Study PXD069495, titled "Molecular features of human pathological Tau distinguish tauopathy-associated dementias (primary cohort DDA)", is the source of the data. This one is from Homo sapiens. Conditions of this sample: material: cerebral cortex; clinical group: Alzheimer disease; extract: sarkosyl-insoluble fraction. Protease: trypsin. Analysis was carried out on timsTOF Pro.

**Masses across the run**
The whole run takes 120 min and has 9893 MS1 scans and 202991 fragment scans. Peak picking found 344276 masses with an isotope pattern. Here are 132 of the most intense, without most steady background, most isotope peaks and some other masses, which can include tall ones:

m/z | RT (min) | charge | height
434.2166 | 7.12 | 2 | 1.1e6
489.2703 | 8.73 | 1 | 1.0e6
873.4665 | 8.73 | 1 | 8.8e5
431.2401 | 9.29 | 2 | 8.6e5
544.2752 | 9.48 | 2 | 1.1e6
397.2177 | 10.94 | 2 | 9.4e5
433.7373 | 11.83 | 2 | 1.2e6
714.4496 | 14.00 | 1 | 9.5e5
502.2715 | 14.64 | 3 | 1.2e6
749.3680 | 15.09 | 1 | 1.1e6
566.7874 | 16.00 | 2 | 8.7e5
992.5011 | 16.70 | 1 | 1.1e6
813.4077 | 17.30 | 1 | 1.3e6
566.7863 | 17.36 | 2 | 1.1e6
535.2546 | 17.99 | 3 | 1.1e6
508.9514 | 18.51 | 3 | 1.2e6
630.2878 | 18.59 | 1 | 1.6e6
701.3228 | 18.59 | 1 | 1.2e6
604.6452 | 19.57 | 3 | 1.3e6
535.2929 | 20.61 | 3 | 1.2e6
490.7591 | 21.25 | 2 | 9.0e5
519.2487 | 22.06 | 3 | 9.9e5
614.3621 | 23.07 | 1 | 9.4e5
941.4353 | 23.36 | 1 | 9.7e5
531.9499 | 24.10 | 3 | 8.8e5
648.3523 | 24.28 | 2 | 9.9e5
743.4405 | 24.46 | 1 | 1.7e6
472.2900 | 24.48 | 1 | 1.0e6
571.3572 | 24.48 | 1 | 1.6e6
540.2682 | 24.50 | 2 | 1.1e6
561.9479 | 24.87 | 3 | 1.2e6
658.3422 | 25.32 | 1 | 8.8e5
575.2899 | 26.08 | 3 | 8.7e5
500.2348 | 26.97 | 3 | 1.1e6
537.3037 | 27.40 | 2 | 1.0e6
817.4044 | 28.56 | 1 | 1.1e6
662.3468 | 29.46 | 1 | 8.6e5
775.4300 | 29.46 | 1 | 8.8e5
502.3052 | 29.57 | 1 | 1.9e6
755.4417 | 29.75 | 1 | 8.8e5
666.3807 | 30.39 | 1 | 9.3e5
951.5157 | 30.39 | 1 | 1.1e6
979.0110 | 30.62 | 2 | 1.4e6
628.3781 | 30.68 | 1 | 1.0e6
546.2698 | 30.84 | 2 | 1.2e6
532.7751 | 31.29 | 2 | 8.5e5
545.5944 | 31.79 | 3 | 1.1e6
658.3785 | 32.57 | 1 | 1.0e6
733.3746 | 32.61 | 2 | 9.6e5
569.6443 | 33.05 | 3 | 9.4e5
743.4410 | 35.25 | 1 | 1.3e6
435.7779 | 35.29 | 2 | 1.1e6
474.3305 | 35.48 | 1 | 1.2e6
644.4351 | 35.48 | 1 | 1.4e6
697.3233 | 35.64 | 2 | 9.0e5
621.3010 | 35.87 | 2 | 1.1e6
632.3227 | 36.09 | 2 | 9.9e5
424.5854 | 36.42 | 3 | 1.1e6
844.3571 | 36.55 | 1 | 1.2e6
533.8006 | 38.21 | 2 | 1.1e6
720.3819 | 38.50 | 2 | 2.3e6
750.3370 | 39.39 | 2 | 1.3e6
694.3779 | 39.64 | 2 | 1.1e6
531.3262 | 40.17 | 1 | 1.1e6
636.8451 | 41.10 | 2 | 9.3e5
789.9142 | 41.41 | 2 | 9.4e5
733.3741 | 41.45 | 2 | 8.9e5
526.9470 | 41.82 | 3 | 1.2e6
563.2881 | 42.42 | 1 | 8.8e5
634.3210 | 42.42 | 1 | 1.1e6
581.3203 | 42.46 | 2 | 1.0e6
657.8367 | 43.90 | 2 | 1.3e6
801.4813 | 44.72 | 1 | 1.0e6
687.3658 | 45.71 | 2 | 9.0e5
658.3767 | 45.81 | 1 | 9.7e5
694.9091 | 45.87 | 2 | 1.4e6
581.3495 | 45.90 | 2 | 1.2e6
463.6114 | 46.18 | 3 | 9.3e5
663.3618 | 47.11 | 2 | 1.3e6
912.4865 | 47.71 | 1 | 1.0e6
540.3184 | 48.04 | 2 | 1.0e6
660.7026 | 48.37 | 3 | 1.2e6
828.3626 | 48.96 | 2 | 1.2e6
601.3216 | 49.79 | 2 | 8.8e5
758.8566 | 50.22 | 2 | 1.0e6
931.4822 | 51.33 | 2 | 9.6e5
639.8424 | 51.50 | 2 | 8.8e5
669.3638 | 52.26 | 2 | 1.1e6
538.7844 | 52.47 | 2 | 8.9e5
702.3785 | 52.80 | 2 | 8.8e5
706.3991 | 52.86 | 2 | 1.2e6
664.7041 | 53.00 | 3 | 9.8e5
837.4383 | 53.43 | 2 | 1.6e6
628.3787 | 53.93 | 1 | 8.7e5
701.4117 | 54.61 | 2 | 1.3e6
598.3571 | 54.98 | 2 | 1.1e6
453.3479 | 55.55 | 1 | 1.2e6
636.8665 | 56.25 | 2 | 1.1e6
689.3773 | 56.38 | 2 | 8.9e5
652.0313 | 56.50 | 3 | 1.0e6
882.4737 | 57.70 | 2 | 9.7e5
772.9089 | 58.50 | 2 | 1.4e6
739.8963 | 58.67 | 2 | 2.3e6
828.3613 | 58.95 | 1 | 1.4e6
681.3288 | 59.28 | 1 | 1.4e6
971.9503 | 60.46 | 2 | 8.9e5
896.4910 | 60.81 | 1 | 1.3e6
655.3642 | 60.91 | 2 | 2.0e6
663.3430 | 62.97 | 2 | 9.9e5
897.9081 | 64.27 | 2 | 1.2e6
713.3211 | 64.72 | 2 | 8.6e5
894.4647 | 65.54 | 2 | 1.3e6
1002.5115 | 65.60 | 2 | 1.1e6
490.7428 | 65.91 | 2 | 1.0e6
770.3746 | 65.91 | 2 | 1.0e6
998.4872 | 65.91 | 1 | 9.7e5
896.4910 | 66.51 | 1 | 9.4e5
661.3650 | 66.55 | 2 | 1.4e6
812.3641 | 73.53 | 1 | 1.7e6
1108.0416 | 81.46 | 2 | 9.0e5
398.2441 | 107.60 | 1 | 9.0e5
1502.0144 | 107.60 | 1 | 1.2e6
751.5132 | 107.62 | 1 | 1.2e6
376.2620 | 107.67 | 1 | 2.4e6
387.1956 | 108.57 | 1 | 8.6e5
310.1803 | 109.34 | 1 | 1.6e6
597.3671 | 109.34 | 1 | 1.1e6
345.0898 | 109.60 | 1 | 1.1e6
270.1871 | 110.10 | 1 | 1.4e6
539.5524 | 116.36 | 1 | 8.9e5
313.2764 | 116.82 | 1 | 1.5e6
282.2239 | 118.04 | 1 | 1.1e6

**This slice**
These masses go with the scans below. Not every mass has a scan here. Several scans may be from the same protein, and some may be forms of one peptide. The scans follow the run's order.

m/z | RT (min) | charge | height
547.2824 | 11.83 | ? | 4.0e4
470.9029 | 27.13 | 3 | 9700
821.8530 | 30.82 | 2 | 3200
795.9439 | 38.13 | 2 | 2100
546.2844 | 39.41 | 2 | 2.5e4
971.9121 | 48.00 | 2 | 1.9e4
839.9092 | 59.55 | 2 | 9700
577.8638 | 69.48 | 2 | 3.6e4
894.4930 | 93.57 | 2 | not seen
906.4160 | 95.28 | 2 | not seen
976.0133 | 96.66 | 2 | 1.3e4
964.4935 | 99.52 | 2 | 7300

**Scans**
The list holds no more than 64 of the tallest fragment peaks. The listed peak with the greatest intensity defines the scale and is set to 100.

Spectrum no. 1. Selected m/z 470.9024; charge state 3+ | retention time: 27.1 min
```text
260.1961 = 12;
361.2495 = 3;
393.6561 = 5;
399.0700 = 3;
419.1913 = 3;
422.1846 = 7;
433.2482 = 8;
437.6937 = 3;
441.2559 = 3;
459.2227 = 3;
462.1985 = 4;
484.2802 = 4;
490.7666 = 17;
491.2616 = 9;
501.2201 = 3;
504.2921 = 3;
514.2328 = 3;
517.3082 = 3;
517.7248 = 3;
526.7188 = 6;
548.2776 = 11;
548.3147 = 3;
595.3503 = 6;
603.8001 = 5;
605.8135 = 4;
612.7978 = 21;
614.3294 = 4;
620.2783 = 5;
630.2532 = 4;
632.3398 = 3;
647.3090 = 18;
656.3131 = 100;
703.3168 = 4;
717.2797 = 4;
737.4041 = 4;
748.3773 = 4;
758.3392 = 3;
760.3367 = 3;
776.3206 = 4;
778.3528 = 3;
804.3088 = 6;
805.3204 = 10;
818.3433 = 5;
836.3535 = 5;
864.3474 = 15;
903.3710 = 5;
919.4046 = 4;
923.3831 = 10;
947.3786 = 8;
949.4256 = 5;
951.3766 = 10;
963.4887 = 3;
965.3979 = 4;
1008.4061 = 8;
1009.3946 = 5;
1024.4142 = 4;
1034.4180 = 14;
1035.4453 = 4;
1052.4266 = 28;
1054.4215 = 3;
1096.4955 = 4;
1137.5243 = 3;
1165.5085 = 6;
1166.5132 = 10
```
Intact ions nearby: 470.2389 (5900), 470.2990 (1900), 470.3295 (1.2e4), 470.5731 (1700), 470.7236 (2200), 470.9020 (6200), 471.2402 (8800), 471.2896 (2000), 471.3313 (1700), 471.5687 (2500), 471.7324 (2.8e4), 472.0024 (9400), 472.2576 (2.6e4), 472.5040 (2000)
Proposed sequence: VSEDDRNSFTLK (very high, 99%)
From: Heat shock 70 kDa protein 4 (HSPA4, P34932)
What each peak is: [(656.3131, "y11++"), (612.7978, "y10++"), (647.3090, "y11-H2O++"), (490.7666, "y8++"), (260.1961, "y2"), (548.2776, "y9++"), (433.2482, "y7++"), (595.3503, "y5"), (603.8001, "y10-H2O++"), (903.3710, "b8"), (963.4887, "y8-NH3"), (361.2495, "y3")]

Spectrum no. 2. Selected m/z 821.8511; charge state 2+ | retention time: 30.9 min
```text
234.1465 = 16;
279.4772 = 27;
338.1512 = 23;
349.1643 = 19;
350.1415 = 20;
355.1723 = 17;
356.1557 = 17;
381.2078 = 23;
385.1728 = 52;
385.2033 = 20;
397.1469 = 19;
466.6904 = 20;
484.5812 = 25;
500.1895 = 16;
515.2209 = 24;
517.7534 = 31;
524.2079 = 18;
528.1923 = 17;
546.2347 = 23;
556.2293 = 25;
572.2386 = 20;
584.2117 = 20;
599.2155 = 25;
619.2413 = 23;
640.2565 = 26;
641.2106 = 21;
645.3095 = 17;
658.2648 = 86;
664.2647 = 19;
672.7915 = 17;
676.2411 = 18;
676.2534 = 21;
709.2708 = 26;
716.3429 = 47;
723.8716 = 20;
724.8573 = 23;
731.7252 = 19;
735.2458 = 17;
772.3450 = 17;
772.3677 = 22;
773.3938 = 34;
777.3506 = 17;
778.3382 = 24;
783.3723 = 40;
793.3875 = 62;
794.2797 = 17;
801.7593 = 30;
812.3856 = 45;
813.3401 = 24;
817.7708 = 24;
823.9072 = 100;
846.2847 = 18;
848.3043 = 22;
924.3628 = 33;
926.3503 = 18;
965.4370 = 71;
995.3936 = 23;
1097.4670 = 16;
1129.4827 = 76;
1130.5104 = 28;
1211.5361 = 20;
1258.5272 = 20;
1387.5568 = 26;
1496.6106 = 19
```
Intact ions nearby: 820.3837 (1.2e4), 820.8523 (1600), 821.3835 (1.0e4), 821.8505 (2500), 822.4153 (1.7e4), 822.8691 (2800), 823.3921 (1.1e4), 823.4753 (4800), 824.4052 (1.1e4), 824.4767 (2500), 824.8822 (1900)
Proposed sequence: SPAEEGSSDC(+71.04)EVFSK (very high, 99%)
From: Heat shock 70 kDa protein 4 (HSPA4, P34932)
What each peak is: [(658.2648, "b7"), (1129.4827, "y10"), (385.1728, "b4"), (783.3723, "y6"), (640.2565, "b7-H2O"), (1387.5568, "y12"), (556.2293, "y10-H2O++"), (813.3401, "prec-NH3++"), (778.3382, "y14++"), (381.2078, "y3"), (1258.5272, "y11"), (1496.6106, "b14"), (234.1465, "y2")]

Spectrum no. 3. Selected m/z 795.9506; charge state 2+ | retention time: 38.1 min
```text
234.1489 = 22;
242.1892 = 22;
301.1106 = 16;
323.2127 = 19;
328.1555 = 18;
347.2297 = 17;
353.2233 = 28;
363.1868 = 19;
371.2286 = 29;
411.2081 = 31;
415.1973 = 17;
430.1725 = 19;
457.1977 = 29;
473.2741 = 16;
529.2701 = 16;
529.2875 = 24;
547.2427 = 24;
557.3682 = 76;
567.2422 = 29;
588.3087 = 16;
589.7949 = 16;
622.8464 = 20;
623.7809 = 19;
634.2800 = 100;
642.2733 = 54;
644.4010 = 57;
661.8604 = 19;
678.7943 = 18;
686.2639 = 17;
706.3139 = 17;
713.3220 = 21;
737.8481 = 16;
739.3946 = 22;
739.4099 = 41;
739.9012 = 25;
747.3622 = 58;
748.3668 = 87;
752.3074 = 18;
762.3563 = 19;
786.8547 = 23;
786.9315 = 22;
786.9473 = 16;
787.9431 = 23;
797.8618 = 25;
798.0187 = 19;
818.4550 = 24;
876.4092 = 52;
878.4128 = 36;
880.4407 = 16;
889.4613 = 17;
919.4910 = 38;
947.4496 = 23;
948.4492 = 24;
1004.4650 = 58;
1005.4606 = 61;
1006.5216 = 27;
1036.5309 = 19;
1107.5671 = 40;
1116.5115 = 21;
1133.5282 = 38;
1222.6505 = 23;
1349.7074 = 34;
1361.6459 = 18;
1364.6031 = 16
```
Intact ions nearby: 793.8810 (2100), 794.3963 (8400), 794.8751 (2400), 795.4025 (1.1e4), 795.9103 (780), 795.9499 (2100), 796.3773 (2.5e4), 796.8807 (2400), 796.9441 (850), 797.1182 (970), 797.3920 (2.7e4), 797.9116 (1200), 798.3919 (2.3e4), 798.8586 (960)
Proposed sequence: IKELTSTC(+71.04)SPIISK (very high, 99%)
From: Heat shock 70 kDa protein 4 (HSPA4, P34932)
What each peak is: [(557.3682, "y5"), (644.4010, "y6"), (1107.5671, "y10"), (919.4910, "y8"), (1349.7074, "y12"), (371.2286, "b3"), (353.2233, "b3-H2O"), (1006.5216, "y9"), (739.9012, "y13++ 13C"), (818.4550, "y7"), (242.1892, "b2"), (786.9315, "prec-H2O++"), (234.1489, "y2"), (739.3946, "y13++"), (347.2297, "y3")]

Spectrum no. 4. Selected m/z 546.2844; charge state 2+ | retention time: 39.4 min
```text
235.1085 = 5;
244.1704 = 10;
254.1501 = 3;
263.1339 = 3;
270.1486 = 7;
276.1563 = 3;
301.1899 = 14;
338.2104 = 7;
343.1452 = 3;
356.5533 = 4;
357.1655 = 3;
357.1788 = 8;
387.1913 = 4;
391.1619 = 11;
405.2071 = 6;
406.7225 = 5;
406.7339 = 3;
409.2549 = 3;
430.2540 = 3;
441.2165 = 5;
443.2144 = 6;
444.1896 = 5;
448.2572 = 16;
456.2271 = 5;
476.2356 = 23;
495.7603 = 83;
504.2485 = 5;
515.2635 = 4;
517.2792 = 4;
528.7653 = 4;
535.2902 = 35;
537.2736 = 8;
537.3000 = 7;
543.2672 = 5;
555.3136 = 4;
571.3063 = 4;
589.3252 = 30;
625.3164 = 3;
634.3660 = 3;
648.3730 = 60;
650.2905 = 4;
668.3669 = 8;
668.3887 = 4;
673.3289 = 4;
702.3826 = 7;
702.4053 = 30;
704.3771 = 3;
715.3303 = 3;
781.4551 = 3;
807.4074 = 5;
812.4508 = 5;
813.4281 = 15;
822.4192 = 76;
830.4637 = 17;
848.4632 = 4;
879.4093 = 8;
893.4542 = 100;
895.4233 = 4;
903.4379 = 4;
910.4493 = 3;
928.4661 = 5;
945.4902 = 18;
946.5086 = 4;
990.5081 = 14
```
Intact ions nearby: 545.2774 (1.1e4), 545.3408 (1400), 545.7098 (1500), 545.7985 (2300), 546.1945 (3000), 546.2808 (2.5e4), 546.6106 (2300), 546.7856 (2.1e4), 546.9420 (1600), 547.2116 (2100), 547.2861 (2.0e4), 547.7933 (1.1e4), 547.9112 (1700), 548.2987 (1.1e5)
Proposed sequence: TPAC(+71.04)ISFGPK (very high, 99%)
From: Heat shock 70 kDa protein 4 (HSPA4, P34932)
What each peak is: [(893.4542, "y8"), (495.7603, "y9++"), (822.4192, "y7"), (648.3730, "y6"), (535.2902, "y5"), (448.2572, "y4"), (301.1899, "y3"), (990.5081, "y9"), (244.1704, "y2"), (537.2736, "prec-H2O++"), (270.1486, "b3"), (444.1896, "b4"), (456.2271, "internal PAC(+71.04)I"), (235.1085, "internal SF"), (517.2792, "y5-H2O"), (343.1452, "internal PAC(+71.04)")]

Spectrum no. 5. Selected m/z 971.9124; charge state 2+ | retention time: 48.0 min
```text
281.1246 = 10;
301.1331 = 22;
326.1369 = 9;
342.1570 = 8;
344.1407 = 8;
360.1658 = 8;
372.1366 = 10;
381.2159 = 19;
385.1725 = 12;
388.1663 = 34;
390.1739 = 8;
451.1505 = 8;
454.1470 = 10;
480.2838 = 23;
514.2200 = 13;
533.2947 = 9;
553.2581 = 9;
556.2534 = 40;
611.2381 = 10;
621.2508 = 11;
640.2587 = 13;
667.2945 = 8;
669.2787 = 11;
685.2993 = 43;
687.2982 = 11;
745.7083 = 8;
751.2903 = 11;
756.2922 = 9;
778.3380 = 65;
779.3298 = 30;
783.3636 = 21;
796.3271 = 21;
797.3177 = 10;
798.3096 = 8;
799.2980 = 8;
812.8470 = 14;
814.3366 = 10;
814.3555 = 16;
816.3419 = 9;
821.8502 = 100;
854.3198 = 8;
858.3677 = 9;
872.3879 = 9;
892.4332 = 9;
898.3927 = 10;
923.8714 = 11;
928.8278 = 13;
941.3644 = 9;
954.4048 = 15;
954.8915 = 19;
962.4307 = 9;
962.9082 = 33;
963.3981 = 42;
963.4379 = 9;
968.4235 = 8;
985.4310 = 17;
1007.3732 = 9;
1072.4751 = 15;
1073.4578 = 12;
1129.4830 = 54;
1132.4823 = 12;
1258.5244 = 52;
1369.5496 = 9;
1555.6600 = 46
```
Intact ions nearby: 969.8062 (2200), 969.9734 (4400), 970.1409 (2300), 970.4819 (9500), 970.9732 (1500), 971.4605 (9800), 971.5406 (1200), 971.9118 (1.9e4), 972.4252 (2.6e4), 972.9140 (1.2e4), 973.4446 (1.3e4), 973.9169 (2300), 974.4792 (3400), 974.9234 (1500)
Relative to scan 2, the neutral mass is about 300.12 Da heavier. Shared peaks include scan 2's y3, y6, y10, y11 and y14++. Shifted by that mass: scan 2's b4 to 685.2993 (b6 here).
Proposed sequence: WNSPAEEGSSDC(+71.04)EVFSK (very high, 99%)
From: Heat shock 70 kDa protein 4 (HSPA4, P34932)
What each peak is: [(821.8502, "y15++"), (778.3380, "y14++"), (1129.4830, "y10"), (1258.5244, "y11"), (1555.6600, "y14"), (685.2993, "b6"), (963.3981, "prec-NH3++"), (556.2534, "b5"), (388.1663, "b3"), (962.9082, "prec-H2O++"), (480.2838, "y4"), (301.1331, "b2"), (796.3271, "b7-H2O"), (783.3636, "y6"), (381.2159, "y3"), (985.4310, "y8"), (1072.4751, "y9"), (812.8470, "y15-H2O++"), (385.1725, "internal SPAE"), (621.2508, "y11-NH3++"), (797.3177, "b7-NH3"), (814.3366, "b7"), (898.3927, "y7"), (941.3644, "b9-NH3"), (1369.5496, "y12-H2O"), (667.2945, "b6-H2O"), (854.3198, "b8-NH3"), (360.1658, "a3")]

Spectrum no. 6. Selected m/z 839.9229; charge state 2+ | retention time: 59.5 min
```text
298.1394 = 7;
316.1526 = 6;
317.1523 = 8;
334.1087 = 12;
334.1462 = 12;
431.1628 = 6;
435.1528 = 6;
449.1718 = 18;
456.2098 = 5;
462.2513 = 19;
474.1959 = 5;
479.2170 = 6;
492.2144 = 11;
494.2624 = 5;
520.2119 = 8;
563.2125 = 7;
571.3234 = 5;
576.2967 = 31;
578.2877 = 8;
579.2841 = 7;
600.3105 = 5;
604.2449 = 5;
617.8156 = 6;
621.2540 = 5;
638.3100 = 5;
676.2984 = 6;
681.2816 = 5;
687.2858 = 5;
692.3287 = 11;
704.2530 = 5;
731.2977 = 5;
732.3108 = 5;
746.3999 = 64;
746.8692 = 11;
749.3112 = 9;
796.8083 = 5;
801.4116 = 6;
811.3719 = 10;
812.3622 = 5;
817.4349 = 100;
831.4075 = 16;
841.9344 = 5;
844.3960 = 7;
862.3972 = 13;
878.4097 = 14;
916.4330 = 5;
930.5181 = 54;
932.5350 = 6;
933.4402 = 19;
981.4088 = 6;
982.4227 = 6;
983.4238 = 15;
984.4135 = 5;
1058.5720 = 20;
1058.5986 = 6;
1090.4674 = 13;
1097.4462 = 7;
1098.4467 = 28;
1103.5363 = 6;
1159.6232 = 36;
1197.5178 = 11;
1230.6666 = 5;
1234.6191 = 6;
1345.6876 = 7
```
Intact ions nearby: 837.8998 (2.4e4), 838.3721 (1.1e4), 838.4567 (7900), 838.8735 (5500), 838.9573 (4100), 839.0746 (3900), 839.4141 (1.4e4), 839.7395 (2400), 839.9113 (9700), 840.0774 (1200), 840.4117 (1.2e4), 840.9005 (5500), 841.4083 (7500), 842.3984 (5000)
Proposed sequence: SVM(+15.99)DATQIAGLNC(+71.04)LR (very high, 99%)
From: Heat shock 70 kDa protein 4 (HSPA4, P34932)
What each peak is: [(817.4349, "y7"), (746.3999, "y6"), (930.5181, "y8"), (1159.6232, "y10"), (576.2967, "y4"), (1058.5720, "y9"), (462.2513, "y3"), (933.4402, "b9"), (449.1718, "b4"), (831.4075, "prec-NH3++"), (862.3972, "b8"), (334.1462, "b3"), (334.1087, "internal M(+15.99)DA"), (746.8692, "y13++"), (492.2144, "a5"), (749.3112, "b7"), (520.2119, "b5"), (844.3960, "b8-H2O"), (1345.6876, "y12"), (431.1628, "b4-H2O"), (1103.5363, "b11"), (435.1528, "internal M(+15.99)DAT"), (1230.6666, "y11"), (456.2098, "b5-CH4SO"), (731.2977, "b7-H2O"), (621.2540, "b6")]

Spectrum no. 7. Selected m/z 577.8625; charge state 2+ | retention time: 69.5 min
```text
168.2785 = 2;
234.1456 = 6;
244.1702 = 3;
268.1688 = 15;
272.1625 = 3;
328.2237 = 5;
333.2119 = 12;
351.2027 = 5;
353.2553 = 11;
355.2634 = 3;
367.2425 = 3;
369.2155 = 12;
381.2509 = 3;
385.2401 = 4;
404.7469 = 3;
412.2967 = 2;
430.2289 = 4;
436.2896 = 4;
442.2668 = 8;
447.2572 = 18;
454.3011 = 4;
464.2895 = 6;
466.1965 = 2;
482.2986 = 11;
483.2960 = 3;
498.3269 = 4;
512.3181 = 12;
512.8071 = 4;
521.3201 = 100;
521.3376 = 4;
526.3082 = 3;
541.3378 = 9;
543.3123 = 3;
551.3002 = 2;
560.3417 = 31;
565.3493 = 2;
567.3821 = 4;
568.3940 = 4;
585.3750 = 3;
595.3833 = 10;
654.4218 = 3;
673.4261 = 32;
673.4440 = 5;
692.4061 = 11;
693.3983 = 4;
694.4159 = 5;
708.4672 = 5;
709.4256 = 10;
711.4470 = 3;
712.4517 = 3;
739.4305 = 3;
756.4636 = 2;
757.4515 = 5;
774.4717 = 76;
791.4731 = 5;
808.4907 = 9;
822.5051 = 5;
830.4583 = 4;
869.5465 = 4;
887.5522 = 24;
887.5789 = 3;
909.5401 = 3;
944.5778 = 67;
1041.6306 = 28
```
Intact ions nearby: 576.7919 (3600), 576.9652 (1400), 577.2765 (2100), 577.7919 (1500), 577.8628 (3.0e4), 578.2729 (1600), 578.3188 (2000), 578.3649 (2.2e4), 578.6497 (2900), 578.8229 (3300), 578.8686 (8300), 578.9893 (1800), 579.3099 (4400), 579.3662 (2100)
Proposed sequence: IPGITLLNVSK (very high, 99%)
From: Large ribosomal subunit protein uL4 (RPL4, P36578)
What each peak is: [(521.3201, "y10++"), (774.4717, "y7"), (944.5778, "y9"), (673.4261, "y6"), (560.3417, "y5"), (1041.6306, "y10"), (887.5522, "y8"), (447.2572, "y4"), (268.1688, "b3"), (369.2155, "internal PGIT"), (333.2119, "y3"), (512.3181, "y10-H2O++"), (482.2986, "b5"), (353.2553, "a4"), (595.3833, "b6"), (442.2668, "internal TLLN"), (464.2895, "b5-H2O"), (234.1456, "y2"), (708.4672, "b7"), (822.5051, "b8"), (757.4515, "y7-NH3"), (328.2237, "internal ITL"), (512.8071, "y10-NH3++"), (869.5465, "y8-H2O"), (454.3011, "a5"), (430.2289, "y4-NH3"), (272.1625, "y5-NH3++"), (543.3123, "y5-NH3"), (381.2509, "b4"), (756.4636, "y7-H2O")]

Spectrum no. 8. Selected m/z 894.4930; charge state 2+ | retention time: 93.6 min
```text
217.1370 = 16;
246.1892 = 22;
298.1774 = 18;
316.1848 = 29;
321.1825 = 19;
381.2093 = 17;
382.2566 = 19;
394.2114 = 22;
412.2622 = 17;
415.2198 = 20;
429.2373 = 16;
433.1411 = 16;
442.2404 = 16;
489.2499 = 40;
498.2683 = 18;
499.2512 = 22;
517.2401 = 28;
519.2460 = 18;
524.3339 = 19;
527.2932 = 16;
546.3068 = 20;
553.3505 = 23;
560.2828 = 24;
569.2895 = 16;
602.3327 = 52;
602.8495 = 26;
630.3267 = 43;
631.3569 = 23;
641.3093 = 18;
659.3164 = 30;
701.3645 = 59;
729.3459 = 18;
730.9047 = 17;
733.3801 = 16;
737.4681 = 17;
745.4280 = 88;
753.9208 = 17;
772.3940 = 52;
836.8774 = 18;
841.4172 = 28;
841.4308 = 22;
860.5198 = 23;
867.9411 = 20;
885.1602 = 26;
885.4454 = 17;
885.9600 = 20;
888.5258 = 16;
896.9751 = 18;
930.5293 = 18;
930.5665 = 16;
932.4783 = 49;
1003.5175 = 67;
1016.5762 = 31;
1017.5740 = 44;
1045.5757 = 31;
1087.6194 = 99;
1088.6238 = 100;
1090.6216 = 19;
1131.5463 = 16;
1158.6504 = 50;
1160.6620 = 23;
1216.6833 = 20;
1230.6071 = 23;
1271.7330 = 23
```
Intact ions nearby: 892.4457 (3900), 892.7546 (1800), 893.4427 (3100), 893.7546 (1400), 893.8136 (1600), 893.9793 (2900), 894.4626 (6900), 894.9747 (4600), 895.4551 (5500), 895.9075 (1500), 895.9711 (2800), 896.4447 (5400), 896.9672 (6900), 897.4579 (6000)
Proposed sequence: AIC(+71.04)SALAASALPALVMSK (low, 60%); none of these (low, 40%)
From: Large ribosomal subunit protein uL4 (RPL4, P36578), if the peptide is right
What each peak is: [(1088.6238, "y11 13C"), (1087.6194, "y11"), (745.4280, "y7"), (701.3645, "b7"), (602.3327, "a6"), (772.3940, "b8"), (1158.6504, "y12"), (630.3267, "b6"), (489.2499, "a5"), (1016.5762, "y10"), (841.4172, "b9-H2O"), (517.2401, "b5"), (1271.7330, "y13"), (631.3569, "y6-NH3")]

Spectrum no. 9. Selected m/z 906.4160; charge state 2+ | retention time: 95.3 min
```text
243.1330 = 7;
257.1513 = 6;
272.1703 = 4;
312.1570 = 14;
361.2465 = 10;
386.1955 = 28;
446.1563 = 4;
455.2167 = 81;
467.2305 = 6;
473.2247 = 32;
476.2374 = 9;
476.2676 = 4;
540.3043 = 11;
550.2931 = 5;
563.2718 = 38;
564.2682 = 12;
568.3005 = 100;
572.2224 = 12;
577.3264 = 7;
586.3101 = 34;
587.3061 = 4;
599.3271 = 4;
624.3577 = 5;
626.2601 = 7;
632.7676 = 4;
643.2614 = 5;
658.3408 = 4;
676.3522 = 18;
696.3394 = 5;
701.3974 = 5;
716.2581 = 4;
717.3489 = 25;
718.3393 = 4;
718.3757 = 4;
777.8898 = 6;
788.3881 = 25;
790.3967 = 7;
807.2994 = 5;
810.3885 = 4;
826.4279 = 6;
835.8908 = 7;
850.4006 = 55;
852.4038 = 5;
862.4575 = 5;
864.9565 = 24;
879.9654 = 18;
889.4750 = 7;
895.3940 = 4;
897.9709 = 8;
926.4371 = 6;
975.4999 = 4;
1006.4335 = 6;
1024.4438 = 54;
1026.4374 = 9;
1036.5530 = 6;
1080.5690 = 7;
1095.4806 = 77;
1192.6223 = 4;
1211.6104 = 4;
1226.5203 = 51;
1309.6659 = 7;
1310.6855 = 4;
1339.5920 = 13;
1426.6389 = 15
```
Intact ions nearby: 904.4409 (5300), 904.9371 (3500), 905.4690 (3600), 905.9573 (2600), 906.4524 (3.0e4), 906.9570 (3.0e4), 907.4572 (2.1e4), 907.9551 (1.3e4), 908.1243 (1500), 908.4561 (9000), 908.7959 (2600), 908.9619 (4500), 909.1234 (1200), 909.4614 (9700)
Proposed sequence: (+42.01)-TLESIMAC(+71.04)C(+71.04)LSEEAK (very high, 99%)
From: Guanine nucleotide-binding protein G(q) subunit alpha (GNAQ, P50148)
What each peak is: [(568.3005, "b5-H2O"), (455.2167, "b4-H2O"), (1095.4806, "y9"), (850.4006, "y7"), (1024.4438, "y8"), (1226.5203, "y10"), (563.2718, "y5"), (586.3101, "b5"), (473.2247, "b4"), (386.1955, "b3"), (717.3489, "b6"), (788.3881, "b7"), (676.3522, "y6"), (1426.6389, "y12"), (1339.5920, "y11"), (476.2374, "y4"), (243.1330, "internal LE"), (257.1513, "b2"), (1006.4335, "y8-H2O"), (658.3408, "y6-H2O")]

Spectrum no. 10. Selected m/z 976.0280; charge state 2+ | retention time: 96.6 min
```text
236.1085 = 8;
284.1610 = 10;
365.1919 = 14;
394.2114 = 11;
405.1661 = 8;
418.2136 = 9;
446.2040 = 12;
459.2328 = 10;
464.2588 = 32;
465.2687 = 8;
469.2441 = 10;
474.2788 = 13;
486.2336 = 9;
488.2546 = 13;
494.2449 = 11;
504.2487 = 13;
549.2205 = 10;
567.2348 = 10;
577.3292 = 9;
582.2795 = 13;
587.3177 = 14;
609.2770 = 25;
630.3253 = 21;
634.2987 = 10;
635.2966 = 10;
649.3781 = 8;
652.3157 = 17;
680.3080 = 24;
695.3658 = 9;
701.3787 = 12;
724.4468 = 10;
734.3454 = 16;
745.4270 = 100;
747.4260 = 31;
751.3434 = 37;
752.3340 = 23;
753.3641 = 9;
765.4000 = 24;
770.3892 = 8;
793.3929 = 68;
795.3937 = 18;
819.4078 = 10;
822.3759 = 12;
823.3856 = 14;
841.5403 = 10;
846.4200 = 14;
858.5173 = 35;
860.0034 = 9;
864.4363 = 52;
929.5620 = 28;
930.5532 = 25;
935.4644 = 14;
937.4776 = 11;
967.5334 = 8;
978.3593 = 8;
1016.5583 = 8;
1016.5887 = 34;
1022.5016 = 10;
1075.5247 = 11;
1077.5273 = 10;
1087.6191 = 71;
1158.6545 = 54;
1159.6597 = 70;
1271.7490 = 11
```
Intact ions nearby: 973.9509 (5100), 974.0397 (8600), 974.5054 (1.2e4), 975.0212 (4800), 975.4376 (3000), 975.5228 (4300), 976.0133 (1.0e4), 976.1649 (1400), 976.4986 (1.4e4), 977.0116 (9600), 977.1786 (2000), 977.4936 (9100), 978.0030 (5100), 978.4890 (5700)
Proposed sequence: YAIC(+71.04)SALAASALPALVMSK (very high, 99%)
From: Large ribosomal subunit protein uL4 (RPL4, P36578)
What each peak is: [(745.4270, "y7"), (1087.6191, "y11"), (1159.6597, "y12 13C"), (793.3929, "b7"), (1158.6545, "y12"), (864.4363, "b8"), (858.5173, "y8"), (1016.5887, "y10"), (464.2588, "y4"), (929.5620, "y9"), (609.2770, "b5"), (680.3080, "b6"), (765.4000, "a7"), (652.3157, "a6"), (846.4200, "b8-H2O"), (935.4644, "b9"), (365.1919, "y3"), (1271.7490, "y13"), (1075.5247, "b11-H2O"), (1022.5016, "b10"), (577.3292, "y5"), (967.5334, "prec-NH3++")]

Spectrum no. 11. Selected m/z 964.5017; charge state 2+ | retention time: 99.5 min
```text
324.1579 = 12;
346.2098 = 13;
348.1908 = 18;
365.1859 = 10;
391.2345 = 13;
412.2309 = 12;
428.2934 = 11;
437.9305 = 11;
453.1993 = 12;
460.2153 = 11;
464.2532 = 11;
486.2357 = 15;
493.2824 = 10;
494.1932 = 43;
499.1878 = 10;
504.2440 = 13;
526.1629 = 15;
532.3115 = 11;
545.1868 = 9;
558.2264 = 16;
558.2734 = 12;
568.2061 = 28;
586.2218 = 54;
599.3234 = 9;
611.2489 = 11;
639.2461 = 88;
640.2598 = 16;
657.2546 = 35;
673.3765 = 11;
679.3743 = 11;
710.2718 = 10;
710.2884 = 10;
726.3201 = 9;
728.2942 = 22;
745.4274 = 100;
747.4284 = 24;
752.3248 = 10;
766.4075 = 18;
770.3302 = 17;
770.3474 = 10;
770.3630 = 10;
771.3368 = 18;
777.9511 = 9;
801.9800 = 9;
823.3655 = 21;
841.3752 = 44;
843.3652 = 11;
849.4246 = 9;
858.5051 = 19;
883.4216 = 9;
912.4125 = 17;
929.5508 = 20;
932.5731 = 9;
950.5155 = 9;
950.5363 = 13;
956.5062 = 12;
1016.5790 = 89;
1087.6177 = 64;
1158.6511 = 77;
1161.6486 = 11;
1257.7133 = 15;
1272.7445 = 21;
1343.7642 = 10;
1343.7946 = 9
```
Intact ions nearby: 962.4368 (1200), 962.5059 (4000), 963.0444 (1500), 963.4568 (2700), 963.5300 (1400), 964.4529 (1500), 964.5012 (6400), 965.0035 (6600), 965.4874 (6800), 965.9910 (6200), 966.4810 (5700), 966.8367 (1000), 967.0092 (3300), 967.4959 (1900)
Compared with scan 10, the neutral mass is about 23.05 Da lighter. Shared peaks include scan 10's y3, y4, y7, y8, y9, y10, y11 and y12. Shifted by that mass: scan 10's b5 to 586.2218, b6 to 657.2546, b7 to 770.3474, b8 to 841.3752, b9 to 912.4125.
Proposed sequence: YAIC(+47.98)SALAASALPALVMSK (high, 90%)
From: Large ribosomal subunit protein uL4 (RPL4, P36578)
What each peak is: [(745.4274, "y7"), (1016.5790, "y10"), (639.2461, "b6-H2O"), (1158.6511, "y12"), (1087.6177, "y11"), (586.2218, "b5"), (841.3752, "b8"), (657.2546, "b6"), (568.2061, "b5-H2O"), (823.3655, "b8-H2O"), (929.5508, "y9"), (858.5051, "y8"), (348.1908, "b3"), (912.4125, "b9"), (558.2264, "a5"), (464.2532, "y4"), (365.1859, "y3"), (752.3248, "b7-H2O"), (499.1878, "b4"), (770.3474, "b7"), (599.3234, "internal PALVMS")]

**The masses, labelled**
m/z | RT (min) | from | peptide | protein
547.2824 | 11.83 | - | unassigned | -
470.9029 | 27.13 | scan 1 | VSEDDRNSFTLK | HSPA4
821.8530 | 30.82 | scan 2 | SPAEEGSSDC(+71.04)EVFSK | HSPA4
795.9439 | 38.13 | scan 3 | IKELTSTC(+71.04)SPIISK | HSPA4
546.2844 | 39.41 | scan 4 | TPAC(+71.04)ISFGPK | HSPA4
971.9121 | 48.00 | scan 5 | WNSPAEEGSSDC(+71.04)EVFSK | HSPA4
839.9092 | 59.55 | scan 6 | SVM(+15.99)DATQIAGLNC(+71.04)LR | HSPA4
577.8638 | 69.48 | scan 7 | IPGITLLNVSK | RPL4
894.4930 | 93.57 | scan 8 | AIC(+71.04)SALAASALPALVMSK (uncertain) | RPL4, if the peptide is right
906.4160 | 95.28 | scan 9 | (+42.01)-TLESIMAC(+71.04)C(+71.04)LSEEAK | GNAQ
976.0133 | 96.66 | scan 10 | YAIC(+71.04)SALAASALPALVMSK | RPL4
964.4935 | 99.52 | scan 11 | YAIC(+47.98)SALAASALPALVMSK | RPL4

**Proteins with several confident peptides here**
- Scans 1, 2, 3, 4, 5 and 6: 6 peptides of Heat shock 70 kDa protein 4 (HSPA4, P34932). These scans cover residues 35-44, 155-169, 406-422, 640-651 and 772-785 of its 840 residues.
- Scans 7, 10 and 11: 2 peptides of Large ribosomal subunit protein uL4 (RPL4, P36578). These scans cover residues 122-140 and 224-234 of its 427 residues. Scan 8 may belong here too.